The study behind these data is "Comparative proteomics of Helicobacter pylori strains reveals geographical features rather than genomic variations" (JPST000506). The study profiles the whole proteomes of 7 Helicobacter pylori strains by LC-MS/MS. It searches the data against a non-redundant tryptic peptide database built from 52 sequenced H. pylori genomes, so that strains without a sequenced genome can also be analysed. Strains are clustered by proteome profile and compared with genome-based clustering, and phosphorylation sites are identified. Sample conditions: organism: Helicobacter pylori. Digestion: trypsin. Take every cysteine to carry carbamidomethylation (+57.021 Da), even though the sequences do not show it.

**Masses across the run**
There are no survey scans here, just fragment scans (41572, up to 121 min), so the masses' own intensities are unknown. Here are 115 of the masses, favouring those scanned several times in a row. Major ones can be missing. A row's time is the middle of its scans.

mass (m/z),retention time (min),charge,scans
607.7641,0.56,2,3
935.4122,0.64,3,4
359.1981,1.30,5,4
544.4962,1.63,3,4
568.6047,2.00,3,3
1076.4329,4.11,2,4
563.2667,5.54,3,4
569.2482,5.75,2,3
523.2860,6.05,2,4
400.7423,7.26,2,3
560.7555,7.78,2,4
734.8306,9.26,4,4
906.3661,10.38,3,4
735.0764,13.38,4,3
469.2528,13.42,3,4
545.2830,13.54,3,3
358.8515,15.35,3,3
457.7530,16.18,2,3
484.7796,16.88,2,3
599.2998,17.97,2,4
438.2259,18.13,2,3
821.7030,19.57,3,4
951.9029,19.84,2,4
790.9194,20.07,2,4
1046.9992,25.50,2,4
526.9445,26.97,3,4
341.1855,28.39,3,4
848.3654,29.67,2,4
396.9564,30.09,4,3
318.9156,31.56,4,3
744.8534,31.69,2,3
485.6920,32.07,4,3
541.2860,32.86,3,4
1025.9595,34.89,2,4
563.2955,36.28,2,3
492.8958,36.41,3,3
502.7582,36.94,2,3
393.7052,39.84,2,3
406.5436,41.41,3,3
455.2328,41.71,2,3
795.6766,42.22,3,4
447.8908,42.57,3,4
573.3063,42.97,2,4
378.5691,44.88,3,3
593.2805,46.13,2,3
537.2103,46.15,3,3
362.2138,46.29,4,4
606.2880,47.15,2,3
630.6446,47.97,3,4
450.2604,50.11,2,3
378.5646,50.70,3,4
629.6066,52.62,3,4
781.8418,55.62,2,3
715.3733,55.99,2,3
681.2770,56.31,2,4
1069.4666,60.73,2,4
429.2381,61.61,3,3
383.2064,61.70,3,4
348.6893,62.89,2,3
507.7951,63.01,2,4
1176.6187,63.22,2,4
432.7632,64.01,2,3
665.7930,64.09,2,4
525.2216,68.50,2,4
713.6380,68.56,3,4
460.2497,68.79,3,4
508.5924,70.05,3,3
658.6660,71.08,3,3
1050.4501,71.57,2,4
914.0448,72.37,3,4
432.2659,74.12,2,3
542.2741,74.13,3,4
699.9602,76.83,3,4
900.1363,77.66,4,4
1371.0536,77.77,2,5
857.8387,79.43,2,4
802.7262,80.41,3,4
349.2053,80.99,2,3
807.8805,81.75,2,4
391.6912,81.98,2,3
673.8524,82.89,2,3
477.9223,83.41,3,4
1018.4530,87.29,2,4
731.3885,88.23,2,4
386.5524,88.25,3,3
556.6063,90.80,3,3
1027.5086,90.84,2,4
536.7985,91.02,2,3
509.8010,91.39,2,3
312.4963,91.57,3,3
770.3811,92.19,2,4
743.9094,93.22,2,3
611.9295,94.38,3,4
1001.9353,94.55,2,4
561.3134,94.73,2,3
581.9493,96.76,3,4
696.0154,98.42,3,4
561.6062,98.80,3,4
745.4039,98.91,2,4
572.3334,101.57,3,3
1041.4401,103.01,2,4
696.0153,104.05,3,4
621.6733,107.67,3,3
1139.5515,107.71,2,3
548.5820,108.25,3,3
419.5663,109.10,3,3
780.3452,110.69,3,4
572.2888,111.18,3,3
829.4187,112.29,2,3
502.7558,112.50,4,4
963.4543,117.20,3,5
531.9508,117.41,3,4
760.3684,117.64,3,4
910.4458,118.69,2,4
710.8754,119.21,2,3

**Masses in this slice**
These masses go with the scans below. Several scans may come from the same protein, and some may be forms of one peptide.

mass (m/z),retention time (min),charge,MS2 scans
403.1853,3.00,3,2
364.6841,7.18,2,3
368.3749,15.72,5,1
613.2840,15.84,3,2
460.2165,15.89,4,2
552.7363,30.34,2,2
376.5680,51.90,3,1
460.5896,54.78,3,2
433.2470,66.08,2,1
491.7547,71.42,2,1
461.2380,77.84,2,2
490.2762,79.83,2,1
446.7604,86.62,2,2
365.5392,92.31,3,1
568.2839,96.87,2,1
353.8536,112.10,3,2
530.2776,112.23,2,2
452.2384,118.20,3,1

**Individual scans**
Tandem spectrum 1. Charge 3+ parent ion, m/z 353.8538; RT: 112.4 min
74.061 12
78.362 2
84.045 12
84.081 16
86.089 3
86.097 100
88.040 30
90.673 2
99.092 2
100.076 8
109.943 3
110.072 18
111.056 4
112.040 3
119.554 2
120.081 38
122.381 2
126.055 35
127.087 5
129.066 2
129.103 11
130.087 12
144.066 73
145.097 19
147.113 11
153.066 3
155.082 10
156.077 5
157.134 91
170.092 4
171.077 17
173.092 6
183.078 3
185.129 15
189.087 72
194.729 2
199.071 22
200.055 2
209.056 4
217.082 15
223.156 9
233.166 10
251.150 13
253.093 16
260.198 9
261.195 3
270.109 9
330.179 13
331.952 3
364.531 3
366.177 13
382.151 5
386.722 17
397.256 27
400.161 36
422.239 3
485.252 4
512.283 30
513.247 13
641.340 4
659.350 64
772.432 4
Match: DTALFDHLK [firm]
From: Lipoprotein (HGK51_03730, A0ABD7CD29)
Labelled peaks: 74.061 = y1²⁺, 84.081 = K-NH3 immonium, 86.097 = L/I immonium, 88.040 = a1, 110.072 = H immonium, 120.081 = F immonium, 129.103 = y1-H2O, 130.087 = y1-NH3, 145.097 = int(TA-CO), 147.113 = y1, 155.082 = int(TA-H2O), 157.134 = int(AL-CO), 173.092 = int(TA), 185.129 = int(AL), 189.087 = a2, 199.071 = b2-H2O, 217.082 = b2, 223.156 = int(HL-CO), 251.150 = int(HL), 253.093 = int(DH), 260.198 = y2, 270.109 = b3-H2O, 330.179 = y5²⁺, 366.177 = int(DHL), 386.722 = y6²⁺, 397.256 = y3, 400.161 = int(FDH), 422.239 = y7²⁺, 512.283 = y4, 513.247 = int(LFDH), 641.340 = y5-H2O, 659.350 = y5, 772.432 = y6

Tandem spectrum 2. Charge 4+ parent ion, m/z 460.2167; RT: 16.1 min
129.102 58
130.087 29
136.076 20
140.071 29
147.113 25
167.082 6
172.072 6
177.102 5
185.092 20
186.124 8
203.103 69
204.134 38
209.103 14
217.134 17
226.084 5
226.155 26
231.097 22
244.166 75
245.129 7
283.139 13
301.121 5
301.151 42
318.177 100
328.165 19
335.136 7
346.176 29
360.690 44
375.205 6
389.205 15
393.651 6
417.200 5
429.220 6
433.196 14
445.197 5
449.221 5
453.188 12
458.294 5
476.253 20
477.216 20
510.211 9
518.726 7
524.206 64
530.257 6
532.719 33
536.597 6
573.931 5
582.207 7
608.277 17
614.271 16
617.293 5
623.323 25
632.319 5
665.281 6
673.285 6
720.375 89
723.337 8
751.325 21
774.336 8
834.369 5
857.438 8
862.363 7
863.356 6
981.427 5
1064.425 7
Match: TENGYHAAHHPFTMPK [firm]
From: Aspartate--tRNA(Asp/Asn) ligase (aspS, A0A7K1P144)
Labelled peaks: 129.102 = y1-H2O, 130.087 = y1-NH3, 136.076 = Y immonium, 147.113 = y1, 203.103 = a2, 226.155 = y2-H2O, 231.097 = b2, 244.166 = y2, 328.165 = int(PFT-H2O), 335.136 = int(NGY), 346.176 = int(PFT), 360.690 = y6²⁺, 375.205 = y3, 417.200 = int(HAAH), 429.220 = y7²⁺, 476.253 = y4, 477.216 = int(PFTM), 536.597 = y14³⁺, 608.277 = b11²⁺, 623.323 = y5, 673.285 = b12-NH3²⁺, 720.375 = y6, 857.438 = y7, 981.427 = b9

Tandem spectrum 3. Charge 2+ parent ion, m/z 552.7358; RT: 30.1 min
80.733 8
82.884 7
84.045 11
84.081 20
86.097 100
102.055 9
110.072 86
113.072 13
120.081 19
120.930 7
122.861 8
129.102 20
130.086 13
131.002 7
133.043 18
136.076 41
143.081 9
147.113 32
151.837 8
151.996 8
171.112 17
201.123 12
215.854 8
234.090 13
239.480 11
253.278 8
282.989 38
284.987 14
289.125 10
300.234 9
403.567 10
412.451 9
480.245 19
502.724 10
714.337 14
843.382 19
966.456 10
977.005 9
Match: CTEYAFGEK [firm]
From: Transporter (AA973_04285, A0A1A9HB77)
Labelled peaks: 84.045 = E-H2O immonium, 84.081 = K-NH3 immonium, 102.055 = E immonium, 120.081 = F immonium, 129.102 = y1-H2O, 130.086 = y1-NH3, 133.043 = a1, 136.076 = Y immonium, 147.113 = y1, 234.090 = a2, 480.245 = y4, 714.337 = y6, 843.382 = y7

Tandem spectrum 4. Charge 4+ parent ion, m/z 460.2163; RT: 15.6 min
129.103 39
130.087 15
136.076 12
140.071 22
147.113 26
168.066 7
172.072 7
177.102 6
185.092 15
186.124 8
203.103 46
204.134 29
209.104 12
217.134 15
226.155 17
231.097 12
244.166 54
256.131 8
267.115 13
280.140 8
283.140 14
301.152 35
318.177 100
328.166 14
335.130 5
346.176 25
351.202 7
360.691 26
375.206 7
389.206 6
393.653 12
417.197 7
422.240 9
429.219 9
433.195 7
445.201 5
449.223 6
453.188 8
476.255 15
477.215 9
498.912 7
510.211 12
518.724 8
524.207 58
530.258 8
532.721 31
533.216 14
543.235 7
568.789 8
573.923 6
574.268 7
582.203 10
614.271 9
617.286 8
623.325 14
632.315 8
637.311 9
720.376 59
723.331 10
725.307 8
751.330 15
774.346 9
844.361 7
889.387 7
The same precursor as scan 2. Recurring here: that scan's y1, y2, y3, y4, y5, y6, y6²⁺ and y7²⁺.
Match: TENGYHAAHHPFTMPK [firm]
From: Aspartate--tRNA(Asp/Asn) ligase (aspS, A0A7K1P144)
Labelled peaks: 129.103 = y1-H2O, 130.087 = y1-NH3, 136.076 = Y immonium, 147.113 = y1, 203.103 = a2, 226.155 = y2-H2O, 231.097 = b2, 244.166 = y2, 280.140 = int(HAA), 328.166 = int(PFT-H2O), 346.176 = int(PFT), 360.691 = y6²⁺, 375.206 = y3, 417.197 = int(HAAH), 429.219 = y7²⁺, 476.255 = y4, 477.215 = int(PFTM), 568.789 = y10²⁺, 574.268 = int(PFTMP), 623.325 = y5, 637.311 = y11²⁺, 720.376 = y6, 723.331 = b13-H2O²⁺, 844.361 = b8

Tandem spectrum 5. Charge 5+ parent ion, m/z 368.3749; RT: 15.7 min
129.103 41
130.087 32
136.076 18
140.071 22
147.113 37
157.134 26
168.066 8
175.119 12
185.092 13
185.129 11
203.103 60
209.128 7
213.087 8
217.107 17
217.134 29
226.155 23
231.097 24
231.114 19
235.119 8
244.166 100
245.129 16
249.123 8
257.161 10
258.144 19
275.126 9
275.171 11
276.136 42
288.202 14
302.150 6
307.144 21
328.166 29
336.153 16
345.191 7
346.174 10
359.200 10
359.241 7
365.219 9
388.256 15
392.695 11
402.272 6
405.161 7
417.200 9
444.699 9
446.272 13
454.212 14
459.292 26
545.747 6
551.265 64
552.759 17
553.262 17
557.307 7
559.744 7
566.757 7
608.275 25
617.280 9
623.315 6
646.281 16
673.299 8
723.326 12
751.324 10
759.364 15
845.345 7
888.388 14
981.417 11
Same neutral mass as scan 2, in a different charge state and at about the same time. The peaks in common include that scan's b2, b9, b11²⁺, y1, y2 and y5.
Match: TENGYHAAHHPFTMPK [good]
From: Aspartate--tRNA(Asp/Asn) ligase (aspS, A0A7K1P144)
Labelled peaks: 129.103 = y1-H2O, 130.087 = y1-NH3, 136.076 = Y immonium, 147.113 = y1, 203.103 = a2, 213.087 = b2-H2O, 226.155 = y2-H2O, 231.097 = b2, 244.166 = y2, 328.166 = int(PFT-H2O), 346.174 = int(PFT), 417.200 = int(HAAH), 559.744 = b10²⁺, 608.275 = b11²⁺, 623.315 = y5, 673.299 = b12-NH3²⁺, 723.326 = b13-H2O²⁺, 981.417 = b9

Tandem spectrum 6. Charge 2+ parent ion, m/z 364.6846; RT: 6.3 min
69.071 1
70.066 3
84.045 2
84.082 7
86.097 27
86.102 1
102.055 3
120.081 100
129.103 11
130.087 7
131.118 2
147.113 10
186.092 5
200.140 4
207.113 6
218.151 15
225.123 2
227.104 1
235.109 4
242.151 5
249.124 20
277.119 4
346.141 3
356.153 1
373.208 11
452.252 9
Match: no confident match

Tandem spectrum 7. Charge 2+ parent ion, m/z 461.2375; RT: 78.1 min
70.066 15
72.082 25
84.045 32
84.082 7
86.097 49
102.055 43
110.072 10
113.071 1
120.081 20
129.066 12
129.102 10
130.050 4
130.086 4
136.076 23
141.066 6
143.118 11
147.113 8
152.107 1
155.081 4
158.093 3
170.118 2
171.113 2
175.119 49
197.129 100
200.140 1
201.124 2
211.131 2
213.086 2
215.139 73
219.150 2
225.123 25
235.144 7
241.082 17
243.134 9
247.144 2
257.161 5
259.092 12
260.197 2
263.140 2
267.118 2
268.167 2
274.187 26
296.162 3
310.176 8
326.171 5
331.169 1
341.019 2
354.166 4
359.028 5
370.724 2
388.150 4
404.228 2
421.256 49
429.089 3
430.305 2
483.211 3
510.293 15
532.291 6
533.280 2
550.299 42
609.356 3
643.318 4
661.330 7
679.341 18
Match: ELEEFVR [firm]
From: Aspartate--tRNA(Asp/Asn) ligase (aspS, A0A7K1P144)
Labelled peaks: 72.082 = V immonium, 84.045 = E-H2O immonium, 86.097 = L/I immonium, 102.055 = a1, 120.081 = F immonium, 158.093 = y1-NH3, 175.119 = y1, 215.139 = a2, 219.150 = int(FV-CO), 225.123 = b2-H2O, 241.082 = int(EE-H2O), 243.134 = b2, 247.144 = int(FV), 257.161 = y2-NH3, 259.092 = int(EE), 274.187 = y2, 331.169 = y5-H2O²⁺, 354.166 = b3-H2O, 404.228 = y3-NH3, 421.256 = y3, 483.211 = b4-H2O, 532.291 = y4-H2O, 550.299 = y4, 661.330 = y5-H2O, 679.341 = y5

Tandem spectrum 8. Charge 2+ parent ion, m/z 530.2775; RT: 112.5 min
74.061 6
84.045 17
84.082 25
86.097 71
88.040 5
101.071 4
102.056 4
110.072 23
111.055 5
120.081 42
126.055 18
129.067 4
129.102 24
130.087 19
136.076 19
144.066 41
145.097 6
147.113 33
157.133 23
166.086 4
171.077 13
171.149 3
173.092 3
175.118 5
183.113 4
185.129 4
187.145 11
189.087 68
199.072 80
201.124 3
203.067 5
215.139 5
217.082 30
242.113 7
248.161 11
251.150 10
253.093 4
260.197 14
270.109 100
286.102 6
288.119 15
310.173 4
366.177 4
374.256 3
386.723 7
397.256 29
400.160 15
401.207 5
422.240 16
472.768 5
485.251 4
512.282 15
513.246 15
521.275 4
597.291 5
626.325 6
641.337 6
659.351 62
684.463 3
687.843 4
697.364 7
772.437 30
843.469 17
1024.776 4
The same neutral mass as scan 1, in a different charge state and at about the same time. Recurring here: scan 1's y1, y2, y3, y4, y5, y6, y6²⁺ and y7²⁺.
Match: DTALFDHLK [firm]
From: Lipoprotein (HGK51_03730, A0ABD7CD29)
Labelled peaks: 74.061 = T immonium, 84.082 = K-NH3 immonium, 86.097 = L/I immonium, 88.040 = a1, 110.072 = H immonium, 120.081 = F immonium, 129.102 = y1-H2O, 130.087 = y1-NH3, 145.097 = int(TA-CO), 147.113 = y1, 157.133 = int(AL-CO), 173.092 = int(TA), 185.129 = int(AL), 189.087 = a2, 199.072 = b2-H2O, 217.082 = b2, 251.150 = int(HL), 253.093 = int(DH), 260.197 = y2, 270.109 = b3-H2O, 288.119 = b3, 366.177 = int(DHL), 386.723 = y6²⁺, 397.256 = y3, 400.160 = int(FDH), 401.207 = b4, 422.240 = y7²⁺, 472.768 = y8²⁺, 512.282 = y4, 513.246 = int(LFDH), 521.275 = precursor-H2O²⁺, 641.337 = y5-H2O, 659.351 = y5, 772.437 = y6, 843.469 = y7

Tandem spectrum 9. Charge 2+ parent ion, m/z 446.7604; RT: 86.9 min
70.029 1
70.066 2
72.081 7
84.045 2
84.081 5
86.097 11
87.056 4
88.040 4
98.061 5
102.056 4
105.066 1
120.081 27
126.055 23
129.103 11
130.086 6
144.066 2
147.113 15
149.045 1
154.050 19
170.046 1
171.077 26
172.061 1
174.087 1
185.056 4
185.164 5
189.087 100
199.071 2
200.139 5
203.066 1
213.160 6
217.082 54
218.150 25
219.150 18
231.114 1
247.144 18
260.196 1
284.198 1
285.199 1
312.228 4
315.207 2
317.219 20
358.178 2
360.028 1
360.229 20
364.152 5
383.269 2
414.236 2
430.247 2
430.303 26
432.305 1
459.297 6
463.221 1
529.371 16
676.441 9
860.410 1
Match: SEFVLVAK [firm]
From: Aspartate--tRNA(Asp/Asn) ligase (aspS, A0A7K1P144)
Labelled peaks: 72.081 = V immonium, 84.045 = E-H2O immonium, 84.081 = K-NH3 immonium, 86.097 = L/I immonium, 102.056 = E immonium, 120.081 = F immonium, 129.103 = y1-H2O, 130.086 = y1-NH3, 147.113 = y1, 185.164 = int(VL-CO), 189.087 = a2, 199.071 = b2-H2O, 200.139 = y2-H2O, 213.160 = int(VL), 217.082 = b2, 218.150 = y2, 219.150 = int(FV-CO), 247.144 = int(FV), 284.198 = int(LVA), 312.228 = int(VLV), 317.219 = y3, 360.229 = int(FVL), 364.152 = b3, 383.269 = int(VLVA), 430.303 = y4, 459.297 = int(FVLV), 463.221 = b4, 529.371 = y5, 676.441 = y6

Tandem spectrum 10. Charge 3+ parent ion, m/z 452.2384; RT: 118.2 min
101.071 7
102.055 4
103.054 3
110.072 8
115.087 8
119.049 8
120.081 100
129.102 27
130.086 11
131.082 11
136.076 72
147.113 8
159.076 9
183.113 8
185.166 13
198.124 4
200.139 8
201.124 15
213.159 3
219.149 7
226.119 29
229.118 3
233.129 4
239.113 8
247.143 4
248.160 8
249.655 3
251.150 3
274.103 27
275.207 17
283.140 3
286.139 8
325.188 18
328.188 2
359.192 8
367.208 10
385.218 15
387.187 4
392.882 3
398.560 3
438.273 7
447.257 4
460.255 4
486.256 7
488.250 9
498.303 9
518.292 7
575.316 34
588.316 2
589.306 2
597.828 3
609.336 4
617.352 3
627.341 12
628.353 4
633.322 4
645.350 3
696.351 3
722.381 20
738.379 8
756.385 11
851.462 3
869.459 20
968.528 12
Match: TGDIVFFGAGDKK [firm]
From: Aspartate--tRNA(Asp/Asn) ligase (aspS, A0A7K1P144)
Labelled peaks: 120.081 = F immonium, 129.102 = y1-H2O, 130.086 = y1-NH3, 131.082 = a2, 147.113 = y1, 159.076 = b2, 185.166 = int(IV-CO), 201.124 = int(DI-CO), 213.159 = int(IV), 219.149 = int(VF-CO), 229.118 = int(DI), 247.143 = int(VF), 274.103 = b3, 275.207 = y2, 286.139 = int(GDI), 328.188 = int(DIV), 359.192 = a4, 387.187 = b4, 447.257 = y4, 486.256 = b5, 518.292 = y5, 575.316 = y6, 627.341 = y12²⁺, 633.322 = b6, 722.381 = y7, 869.459 = y8, 968.528 = y9
Likely also present: YPQVLEEIHTK, 3+, precursor 452.91. Ions: 248.160 = y2, 385.218 = y3, 488.250 = b4, 498.303 = y4, 756.385 = y6

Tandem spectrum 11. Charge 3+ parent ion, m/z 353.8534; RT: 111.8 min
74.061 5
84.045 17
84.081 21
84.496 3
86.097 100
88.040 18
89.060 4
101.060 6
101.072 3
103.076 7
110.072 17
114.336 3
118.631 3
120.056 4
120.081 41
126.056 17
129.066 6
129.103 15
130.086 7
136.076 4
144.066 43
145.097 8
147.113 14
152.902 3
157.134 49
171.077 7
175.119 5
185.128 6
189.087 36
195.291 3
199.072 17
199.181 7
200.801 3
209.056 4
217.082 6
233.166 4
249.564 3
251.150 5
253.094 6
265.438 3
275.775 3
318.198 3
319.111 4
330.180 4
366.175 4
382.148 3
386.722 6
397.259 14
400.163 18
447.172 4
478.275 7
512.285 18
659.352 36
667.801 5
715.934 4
Same precursor as scan 1. The peaks in common include scan 1's b2, y1, y1²⁺, y3, y4, y5, y5²⁺ and y6²⁺.
Match: DTALFDHLK [firm]
From: Lipoprotein (HGK51_03730, A0ABD7CD29)
Labelled peaks: 74.061 = y1²⁺, 84.081 = K-NH3 immonium, 86.097 = L/I immonium, 88.040 = a1, 110.072 = H immonium, 120.081 = F immonium, 129.103 = y1-H2O, 130.086 = y1-NH3, 147.113 = y1, 157.134 = int(AL-CO), 185.128 = int(AL), 189.087 = a2, 199.072 = b2-H2O, 217.082 = b2, 251.150 = int(HL), 253.094 = int(DH), 330.180 = y5²⁺, 366.175 = int(DHL), 386.722 = y6²⁺, 397.259 = y3, 400.163 = int(FDH), 512.285 = y4, 659.352 = y5

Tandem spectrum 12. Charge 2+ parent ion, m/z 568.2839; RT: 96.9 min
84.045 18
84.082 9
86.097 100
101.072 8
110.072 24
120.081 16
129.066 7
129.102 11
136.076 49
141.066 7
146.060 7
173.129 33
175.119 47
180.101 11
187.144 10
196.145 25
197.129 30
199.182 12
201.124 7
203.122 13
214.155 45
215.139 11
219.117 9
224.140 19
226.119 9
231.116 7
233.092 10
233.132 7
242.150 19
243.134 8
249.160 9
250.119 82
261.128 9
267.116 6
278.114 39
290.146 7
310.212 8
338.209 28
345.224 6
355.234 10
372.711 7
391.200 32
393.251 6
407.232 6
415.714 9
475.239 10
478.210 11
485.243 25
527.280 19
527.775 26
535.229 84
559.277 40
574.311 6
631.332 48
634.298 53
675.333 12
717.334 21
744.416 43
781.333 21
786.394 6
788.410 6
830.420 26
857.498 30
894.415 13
Match: QLLM(+15.99)VGGMDR [firm]
From: Aspartate--tRNA(Asp/Asn) ligase (aspS, A0A7K1P144)
Labelled peaks: 84.045 = Q-NH3 immonium, 86.097 = L/I immonium, 101.072 = a1, 175.119 = y1, 214.155 = a2, 224.140 = b2-H2O, 242.150 = b2, 290.146 = y2, 338.209 = b3-NH3, 355.234 = b3, 478.210 = y4, 485.243 = b4-NH3, 535.229 = y5, 559.277 = precursor-H2O²⁺, 634.298 = y6, 717.334 = y7-CH4SO, 781.333 = y7, 830.420 = y8-CH4SO, 894.415 = y8
Likely also present: NYLLGVHYR, 2+, precursor 567.81. Ions: 278.114 = b2, 391.200 = b3, 475.239 = y3, 574.311 = y4, 631.332 = y5, 744.416 = y6, 857.498 = y7

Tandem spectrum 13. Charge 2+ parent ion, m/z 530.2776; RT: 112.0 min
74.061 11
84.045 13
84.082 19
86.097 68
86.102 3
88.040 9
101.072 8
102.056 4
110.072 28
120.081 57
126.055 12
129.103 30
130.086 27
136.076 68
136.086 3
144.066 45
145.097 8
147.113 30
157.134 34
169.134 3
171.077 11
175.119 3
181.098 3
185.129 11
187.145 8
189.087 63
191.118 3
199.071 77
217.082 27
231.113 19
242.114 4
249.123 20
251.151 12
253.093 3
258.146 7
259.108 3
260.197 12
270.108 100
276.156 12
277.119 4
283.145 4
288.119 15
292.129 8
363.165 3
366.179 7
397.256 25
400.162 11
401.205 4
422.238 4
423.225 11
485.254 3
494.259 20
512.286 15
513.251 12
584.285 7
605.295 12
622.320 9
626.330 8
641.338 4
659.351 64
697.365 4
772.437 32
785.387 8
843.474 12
Same precursor as scan 8. Recurring here: scan 8's y1, y2, y3, y4, y5, y6, y7 and y7²⁺.
Match: DTALFDHLK [firm]
From: Lipoprotein (HGK51_03730, A0ABD7CD29)
Labelled peaks: 74.061 = T immonium, 84.082 = K-NH3 immonium, 86.097 = L/I immonium, 88.040 = a1, 110.072 = H immonium, 120.081 = F immonium, 129.103 = y1-H2O, 130.086 = y1-NH3, 147.113 = y1, 157.134 = int(AL-CO), 185.129 = int(AL), 189.087 = a2, 199.071 = b2-H2O, 217.082 = b2, 251.151 = int(HL), 253.093 = int(DH), 260.197 = y2, 270.108 = b3-H2O, 288.119 = b3, 366.179 = int(DHL), 397.256 = y3, 400.162 = int(FDH), 401.205 = b4, 422.238 = y7²⁺, 512.286 = y4, 641.338 = y5-H2O, 659.351 = y5, 772.437 = y6, 843.474 = y7

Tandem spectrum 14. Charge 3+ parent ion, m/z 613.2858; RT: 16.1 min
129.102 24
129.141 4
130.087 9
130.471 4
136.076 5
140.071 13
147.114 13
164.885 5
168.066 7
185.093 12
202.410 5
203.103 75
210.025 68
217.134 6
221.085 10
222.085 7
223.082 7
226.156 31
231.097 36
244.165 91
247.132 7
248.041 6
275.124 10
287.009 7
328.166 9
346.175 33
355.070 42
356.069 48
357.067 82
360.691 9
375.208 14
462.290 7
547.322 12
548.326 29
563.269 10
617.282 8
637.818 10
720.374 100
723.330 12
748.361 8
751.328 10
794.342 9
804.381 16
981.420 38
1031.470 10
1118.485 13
The same neutral mass as scan 4, in a different charge state and at about the same time. Recurring here: that scan's b2, y1, y2, y3, y6 and y6²⁺.
Match: TENGYHAAHHPFTMPK [good]
From: Aspartate--tRNA(Asp/Asn) ligase (aspS, A0A7K1P144)
Labelled peaks: 129.102 = y1-H2O, 130.087 = y1-NH3, 136.076 = Y immonium, 147.114 = y1, 203.103 = a2, 226.156 = y2-H2O, 231.097 = b2, 244.165 = y2, 247.132 = int(HH-CO), 275.124 = int(HH), 328.166 = int(PFT-H2O), 346.175 = int(PFT), 360.691 = y6²⁺, 375.208 = y3, 720.374 = y6, 723.330 = b13-H2O²⁺, 804.381 = y14²⁺, 981.420 = b9, 1118.485 = b10

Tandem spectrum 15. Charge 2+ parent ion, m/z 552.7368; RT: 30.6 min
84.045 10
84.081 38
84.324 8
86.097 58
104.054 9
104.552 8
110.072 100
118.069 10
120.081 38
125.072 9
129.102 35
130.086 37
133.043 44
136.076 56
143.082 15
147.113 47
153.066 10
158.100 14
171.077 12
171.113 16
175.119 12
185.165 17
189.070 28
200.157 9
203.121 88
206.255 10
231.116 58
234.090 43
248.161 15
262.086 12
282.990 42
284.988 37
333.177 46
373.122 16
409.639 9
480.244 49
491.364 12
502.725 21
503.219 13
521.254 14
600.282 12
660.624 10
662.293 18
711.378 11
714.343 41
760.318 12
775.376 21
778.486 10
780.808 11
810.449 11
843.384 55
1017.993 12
Same precursor as scan 3. The peaks in common include scan 3's y1, y4, y6 and y7.
Match: CTEYAFGEK [firm]
From: Transporter (AA973_04285, A0A1A9HB77)
Labelled peaks: 84.045 = E-H2O immonium, 84.081 = K-NH3 immonium, 120.081 = F immonium, 129.102 = y1-H2O, 130.086 = y1-NH3, 133.043 = a1, 136.076 = Y immonium, 147.113 = y1, 234.090 = a2, 262.086 = b2, 333.177 = y3, 373.122 = b3-H2O, 480.244 = y4, 714.343 = y6, 843.384 = y7

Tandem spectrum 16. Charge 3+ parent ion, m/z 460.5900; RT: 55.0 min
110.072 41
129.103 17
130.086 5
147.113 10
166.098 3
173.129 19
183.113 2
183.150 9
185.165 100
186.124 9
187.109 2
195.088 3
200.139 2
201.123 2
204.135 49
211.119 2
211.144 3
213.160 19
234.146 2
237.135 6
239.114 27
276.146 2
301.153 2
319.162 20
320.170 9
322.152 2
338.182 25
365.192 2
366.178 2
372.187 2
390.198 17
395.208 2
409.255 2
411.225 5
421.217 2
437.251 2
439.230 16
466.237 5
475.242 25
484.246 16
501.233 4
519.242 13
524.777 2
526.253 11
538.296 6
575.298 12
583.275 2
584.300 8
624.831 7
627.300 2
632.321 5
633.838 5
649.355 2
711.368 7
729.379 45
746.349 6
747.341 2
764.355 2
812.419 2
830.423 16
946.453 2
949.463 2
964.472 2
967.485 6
Match: unassigned

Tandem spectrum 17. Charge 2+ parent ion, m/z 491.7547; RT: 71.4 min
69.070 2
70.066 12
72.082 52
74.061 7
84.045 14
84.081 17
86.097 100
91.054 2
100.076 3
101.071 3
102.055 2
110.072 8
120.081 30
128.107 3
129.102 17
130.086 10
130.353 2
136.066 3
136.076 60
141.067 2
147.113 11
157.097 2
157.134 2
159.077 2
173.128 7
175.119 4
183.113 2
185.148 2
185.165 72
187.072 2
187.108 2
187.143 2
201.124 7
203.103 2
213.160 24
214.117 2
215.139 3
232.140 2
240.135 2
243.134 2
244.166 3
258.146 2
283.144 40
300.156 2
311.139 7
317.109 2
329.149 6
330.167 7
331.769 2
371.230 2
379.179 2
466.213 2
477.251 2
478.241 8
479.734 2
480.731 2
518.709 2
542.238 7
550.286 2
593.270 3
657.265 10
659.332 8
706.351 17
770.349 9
Match: IVLDYM(+15.99)GR [firm]
From: Aspartate--tRNA(Asp/Asn) ligase (aspS, A0A7K1P144)
Labelled peaks: 72.082 = V immonium, 86.097 = L/I immonium, 136.076 = Y immonium, 175.119 = y1, 185.165 = a2, 213.160 = b2, 232.140 = y2, 379.179 = y3, 478.241 = y4-CH4SO, 542.238 = y4, 593.270 = y5-CH4SO, 657.265 = y5, 706.351 = y6-CH4SO, 770.349 = y6

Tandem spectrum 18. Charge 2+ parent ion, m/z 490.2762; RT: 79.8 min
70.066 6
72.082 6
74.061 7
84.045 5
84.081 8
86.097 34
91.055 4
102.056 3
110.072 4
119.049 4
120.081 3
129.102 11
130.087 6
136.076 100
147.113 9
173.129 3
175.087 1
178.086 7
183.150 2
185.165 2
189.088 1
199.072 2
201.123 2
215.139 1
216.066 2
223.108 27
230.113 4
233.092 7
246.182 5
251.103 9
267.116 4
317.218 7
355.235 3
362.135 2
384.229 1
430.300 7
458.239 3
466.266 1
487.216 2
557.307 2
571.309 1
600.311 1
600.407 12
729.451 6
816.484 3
Match: YSEGILAVK [firm]
From: Transporter (AA973_04285, A0A1A9HB77)
Labelled peaks: 72.082 = V immonium, 84.045 = E-H2O immonium, 84.081 = K-NH3 immonium, 86.097 = L/I immonium, 102.056 = E immonium, 129.102 = y1-H2O, 130.087 = y1-NH3, 136.076 = Y immonium, 147.113 = y1, 223.108 = a2, 233.092 = b2-H2O, 246.182 = y2, 251.103 = b2, 317.218 = y3, 355.235 = int(GILA), 362.135 = b3-H2O, 430.300 = y4, 600.407 = y6, 729.451 = y7, 816.484 = y8

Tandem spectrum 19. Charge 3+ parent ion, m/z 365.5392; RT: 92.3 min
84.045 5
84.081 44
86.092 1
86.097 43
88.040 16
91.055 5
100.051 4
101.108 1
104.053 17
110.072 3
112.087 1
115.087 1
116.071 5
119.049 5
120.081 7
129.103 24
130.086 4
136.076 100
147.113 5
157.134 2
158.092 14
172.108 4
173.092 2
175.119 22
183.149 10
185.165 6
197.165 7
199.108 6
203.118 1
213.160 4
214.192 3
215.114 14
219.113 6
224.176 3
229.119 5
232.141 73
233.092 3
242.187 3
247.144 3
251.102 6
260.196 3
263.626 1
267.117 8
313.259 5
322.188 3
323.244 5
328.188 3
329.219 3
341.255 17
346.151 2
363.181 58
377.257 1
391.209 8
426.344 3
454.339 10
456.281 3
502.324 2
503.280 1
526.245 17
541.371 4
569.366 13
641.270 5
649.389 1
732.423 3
Match: KIVLDYMGR [firm]
From: Aspartate--tRNA(Asp/Asn) ligase (aspS, A0A7K1P144)
Labelled peaks: 84.081 = K-NH3 immonium, 86.097 = L/I immonium, 88.040 = D immonium, 101.108 = a1, 104.053 = M immonium, 112.087 = R-NH3 immonium, 136.076 = Y immonium, 158.092 = y1-NH3, 175.119 = y1, 185.165 = int(IV-CO), 213.160 = int(IV), 214.192 = a2, 215.114 = y2-NH3, 224.176 = b2-H2O, 229.119 = int(LD), 232.141 = y2, 242.187 = b2, 263.626 = y4²⁺, 313.259 = a3, 323.244 = b3-H2O, 328.188 = int(VLD), 341.255 = b3, 346.151 = y3-NH3, 363.181 = y3, 426.344 = a4, 454.339 = b4, 526.245 = y4, 541.371 = a5, 569.366 = b5, 641.270 = y5, 732.423 = b6

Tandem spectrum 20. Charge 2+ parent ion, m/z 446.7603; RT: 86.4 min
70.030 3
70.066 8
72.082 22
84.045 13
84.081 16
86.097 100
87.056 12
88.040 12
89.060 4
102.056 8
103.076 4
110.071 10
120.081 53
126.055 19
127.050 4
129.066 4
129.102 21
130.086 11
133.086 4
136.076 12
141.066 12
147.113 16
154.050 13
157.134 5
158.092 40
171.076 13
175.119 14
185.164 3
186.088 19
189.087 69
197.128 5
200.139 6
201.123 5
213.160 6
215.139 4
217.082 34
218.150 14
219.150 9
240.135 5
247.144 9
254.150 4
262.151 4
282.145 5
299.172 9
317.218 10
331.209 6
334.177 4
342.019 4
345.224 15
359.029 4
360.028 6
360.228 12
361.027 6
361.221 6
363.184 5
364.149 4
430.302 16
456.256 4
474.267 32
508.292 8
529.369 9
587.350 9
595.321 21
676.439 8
Same precursor as scan 9. The peaks in common include that scan's b2, b3, y1, y2, y3, y4, y5 and y6.
Match: SEFVLVAK [firm]
From: Aspartate--tRNA(Asp/Asn) ligase (aspS, A0A7K1P144)
Labelled peaks: 72.082 = V immonium, 84.045 = E-H2O immonium, 84.081 = K-NH3 immonium, 86.097 = L/I immonium, 102.056 = E immonium, 120.081 = F immonium, 129.102 = y1-H2O, 130.086 = y1-NH3, 147.113 = y1, 185.164 = int(VL-CO), 189.087 = a2, 200.139 = y2-H2O, 201.123 = y2-NH3, 213.160 = int(VL), 217.082 = b2, 218.150 = y2, 219.150 = int(FV-CO), 247.144 = int(FV), 317.218 = y3, 360.228 = int(FVL), 364.149 = b3, 430.302 = y4, 529.369 = y5, 676.439 = y6

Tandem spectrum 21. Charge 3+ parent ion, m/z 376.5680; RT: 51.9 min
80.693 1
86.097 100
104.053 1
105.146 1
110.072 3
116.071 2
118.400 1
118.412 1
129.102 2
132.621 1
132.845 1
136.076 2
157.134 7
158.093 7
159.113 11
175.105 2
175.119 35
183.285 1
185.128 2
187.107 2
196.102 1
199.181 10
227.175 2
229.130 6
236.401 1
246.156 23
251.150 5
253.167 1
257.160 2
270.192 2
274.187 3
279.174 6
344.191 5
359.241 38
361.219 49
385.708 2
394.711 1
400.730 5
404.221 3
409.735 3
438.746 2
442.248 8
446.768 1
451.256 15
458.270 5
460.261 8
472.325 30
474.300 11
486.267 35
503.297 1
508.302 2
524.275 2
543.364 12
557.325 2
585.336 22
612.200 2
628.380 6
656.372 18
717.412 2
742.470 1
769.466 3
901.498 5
Match: LRSEVALIAR [firm]
From: Aspartate--tRNA(Asp/Asn) ligase (aspS, A0A7K1P144)
Labelled peaks: 86.097 = L/I immonium, 157.134 = int(AL-CO), 158.093 = y1-NH3, 175.119 = y1, 185.128 = int(AL), 199.181 = int(LI-CO), 227.175 = int(LI), 229.130 = y2-NH3, 246.156 = y2, 253.167 = b2-NH3, 270.192 = b2, 359.241 = y3, 458.270 = a4, 472.325 = y4, 486.267 = b4, 543.364 = y5, 585.336 = b5, 628.380 = a6, 656.372 = b6

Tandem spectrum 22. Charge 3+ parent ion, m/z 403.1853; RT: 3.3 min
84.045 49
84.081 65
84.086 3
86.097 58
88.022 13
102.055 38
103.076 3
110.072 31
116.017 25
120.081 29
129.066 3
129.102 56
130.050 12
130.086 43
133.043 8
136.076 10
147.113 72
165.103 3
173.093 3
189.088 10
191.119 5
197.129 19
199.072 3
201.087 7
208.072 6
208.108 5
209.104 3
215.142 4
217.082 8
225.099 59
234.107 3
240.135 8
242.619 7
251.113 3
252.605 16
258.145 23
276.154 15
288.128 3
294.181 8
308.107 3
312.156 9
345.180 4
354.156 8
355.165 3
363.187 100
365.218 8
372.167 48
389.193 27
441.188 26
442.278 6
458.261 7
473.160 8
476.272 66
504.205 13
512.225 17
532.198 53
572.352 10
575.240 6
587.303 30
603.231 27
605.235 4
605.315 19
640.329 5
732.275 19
Match: SHFCAEISEK [firm]
From: Aspartate--tRNA(Asp/Asn) ligase (aspS, A0A7K1P144)
Labelled peaks: 84.045 = E-H2O immonium, 84.081 = K-NH3 immonium, 86.097 = L/I immonium, 102.055 = E immonium, 110.072 = H immonium, 120.081 = F immonium, 129.102 = y1-H2O, 130.086 = y1-NH3, 133.043 = C(cam) immonium, 147.113 = y1, 173.093 = y3-H2O²⁺, 189.088 = int(SE-CO), 199.072 = int(SE-H2O), 201.087 = int(AE), 217.082 = int(SE), 225.099 = b2, 258.145 = y2-H2O, 276.154 = y2, 308.107 = int(FC), 345.180 = y3-H2O, 354.156 = b3-H2O, 363.187 = y3, 372.167 = b3, 458.261 = y4-H2O, 476.272 = y4, 504.205 = a4, 532.198 = b4, 575.240 = a5, 587.303 = y5-H2O, 603.231 = b5, 605.315 = y5, 732.275 = b6

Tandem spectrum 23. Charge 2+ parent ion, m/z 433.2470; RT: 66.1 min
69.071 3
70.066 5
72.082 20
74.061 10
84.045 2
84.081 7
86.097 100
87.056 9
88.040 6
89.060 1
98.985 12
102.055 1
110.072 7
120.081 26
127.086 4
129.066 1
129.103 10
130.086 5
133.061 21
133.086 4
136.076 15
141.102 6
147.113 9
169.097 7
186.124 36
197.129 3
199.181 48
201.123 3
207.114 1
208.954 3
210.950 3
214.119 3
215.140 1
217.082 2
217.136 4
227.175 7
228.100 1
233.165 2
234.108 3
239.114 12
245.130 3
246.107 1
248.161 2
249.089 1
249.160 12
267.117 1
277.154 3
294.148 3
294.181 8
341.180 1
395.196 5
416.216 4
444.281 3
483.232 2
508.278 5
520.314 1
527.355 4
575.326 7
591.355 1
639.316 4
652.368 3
Match: LIMLM(+15.99)TK [firm]
From: Aspartate--tRNA(Asp/Asn) ligase (aspS, A0A7K1P144)
Labelled peaks: 74.061 = T immonium, 84.081 = K-NH3 immonium, 86.097 = L/I immonium, 129.103 = y1-H2O, 130.086 = y1-NH3, 147.113 = y1, 199.181 = a2, 227.175 = b2, 248.161 = y2, 395.196 = y3, 444.281 = y4-CH4SO, 508.278 = y4, 575.326 = y5-CH4SO, 639.316 = y5

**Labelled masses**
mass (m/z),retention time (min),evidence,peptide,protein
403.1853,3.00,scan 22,SHFCAEISEK,aspS
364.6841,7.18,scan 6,unlabelled,-
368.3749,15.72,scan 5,TENGYHAAHHPFTMPK,aspS
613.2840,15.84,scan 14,TENGYHAAHHPFTMPK,aspS
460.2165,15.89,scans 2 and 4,TENGYHAAHHPFTMPK,aspS
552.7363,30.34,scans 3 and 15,CTEYAFGEK,Transporter (A0A1A9HB77)
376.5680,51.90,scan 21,LRSEVALIAR,aspS
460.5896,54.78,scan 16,unlabelled,-
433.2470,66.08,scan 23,LIMLM(+15.99)TK,aspS
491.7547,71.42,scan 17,IVLDYM(+15.99)GR,aspS
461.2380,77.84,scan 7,ELEEFVR,aspS
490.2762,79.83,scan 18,YSEGILAVK,Transporter (A0A1A9HB77)
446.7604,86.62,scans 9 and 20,SEFVLVAK,aspS
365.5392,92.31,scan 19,KIVLDYMGR,aspS
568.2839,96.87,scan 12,QLLM(+15.99)VGGMDR,aspS
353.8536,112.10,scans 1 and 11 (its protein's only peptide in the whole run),DTALFDHLK,Lipoprotein (A0ABD7CD29) (rests on one peptide)
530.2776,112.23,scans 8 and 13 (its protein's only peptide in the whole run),DTALFDHLK,Lipoprotein (A0ABD7CD29) (rests on one peptide)
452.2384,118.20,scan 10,TGDIVFFGAGDKK,aspS

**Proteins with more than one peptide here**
- Scans 2, 4, 5, 7, 9, 10, 12, 14, 17, 19, 20, 21, 22 and 23: 10 peptides of Aspartate--tRNA(Asp/Asn) ligase (aspS, A0A7K1P144). These scans cover residues 3-12, 64-71, 140-149, 199-208, 338-344, 385-405, 436-451 and 530-536 of its 577 residues.
- Scans 3, 15 and 18: 2 peptides of Transporter (AA973_04285, A0A1A9HB77). These scans cover residues 110-118 and 378-386 of its 450 residues.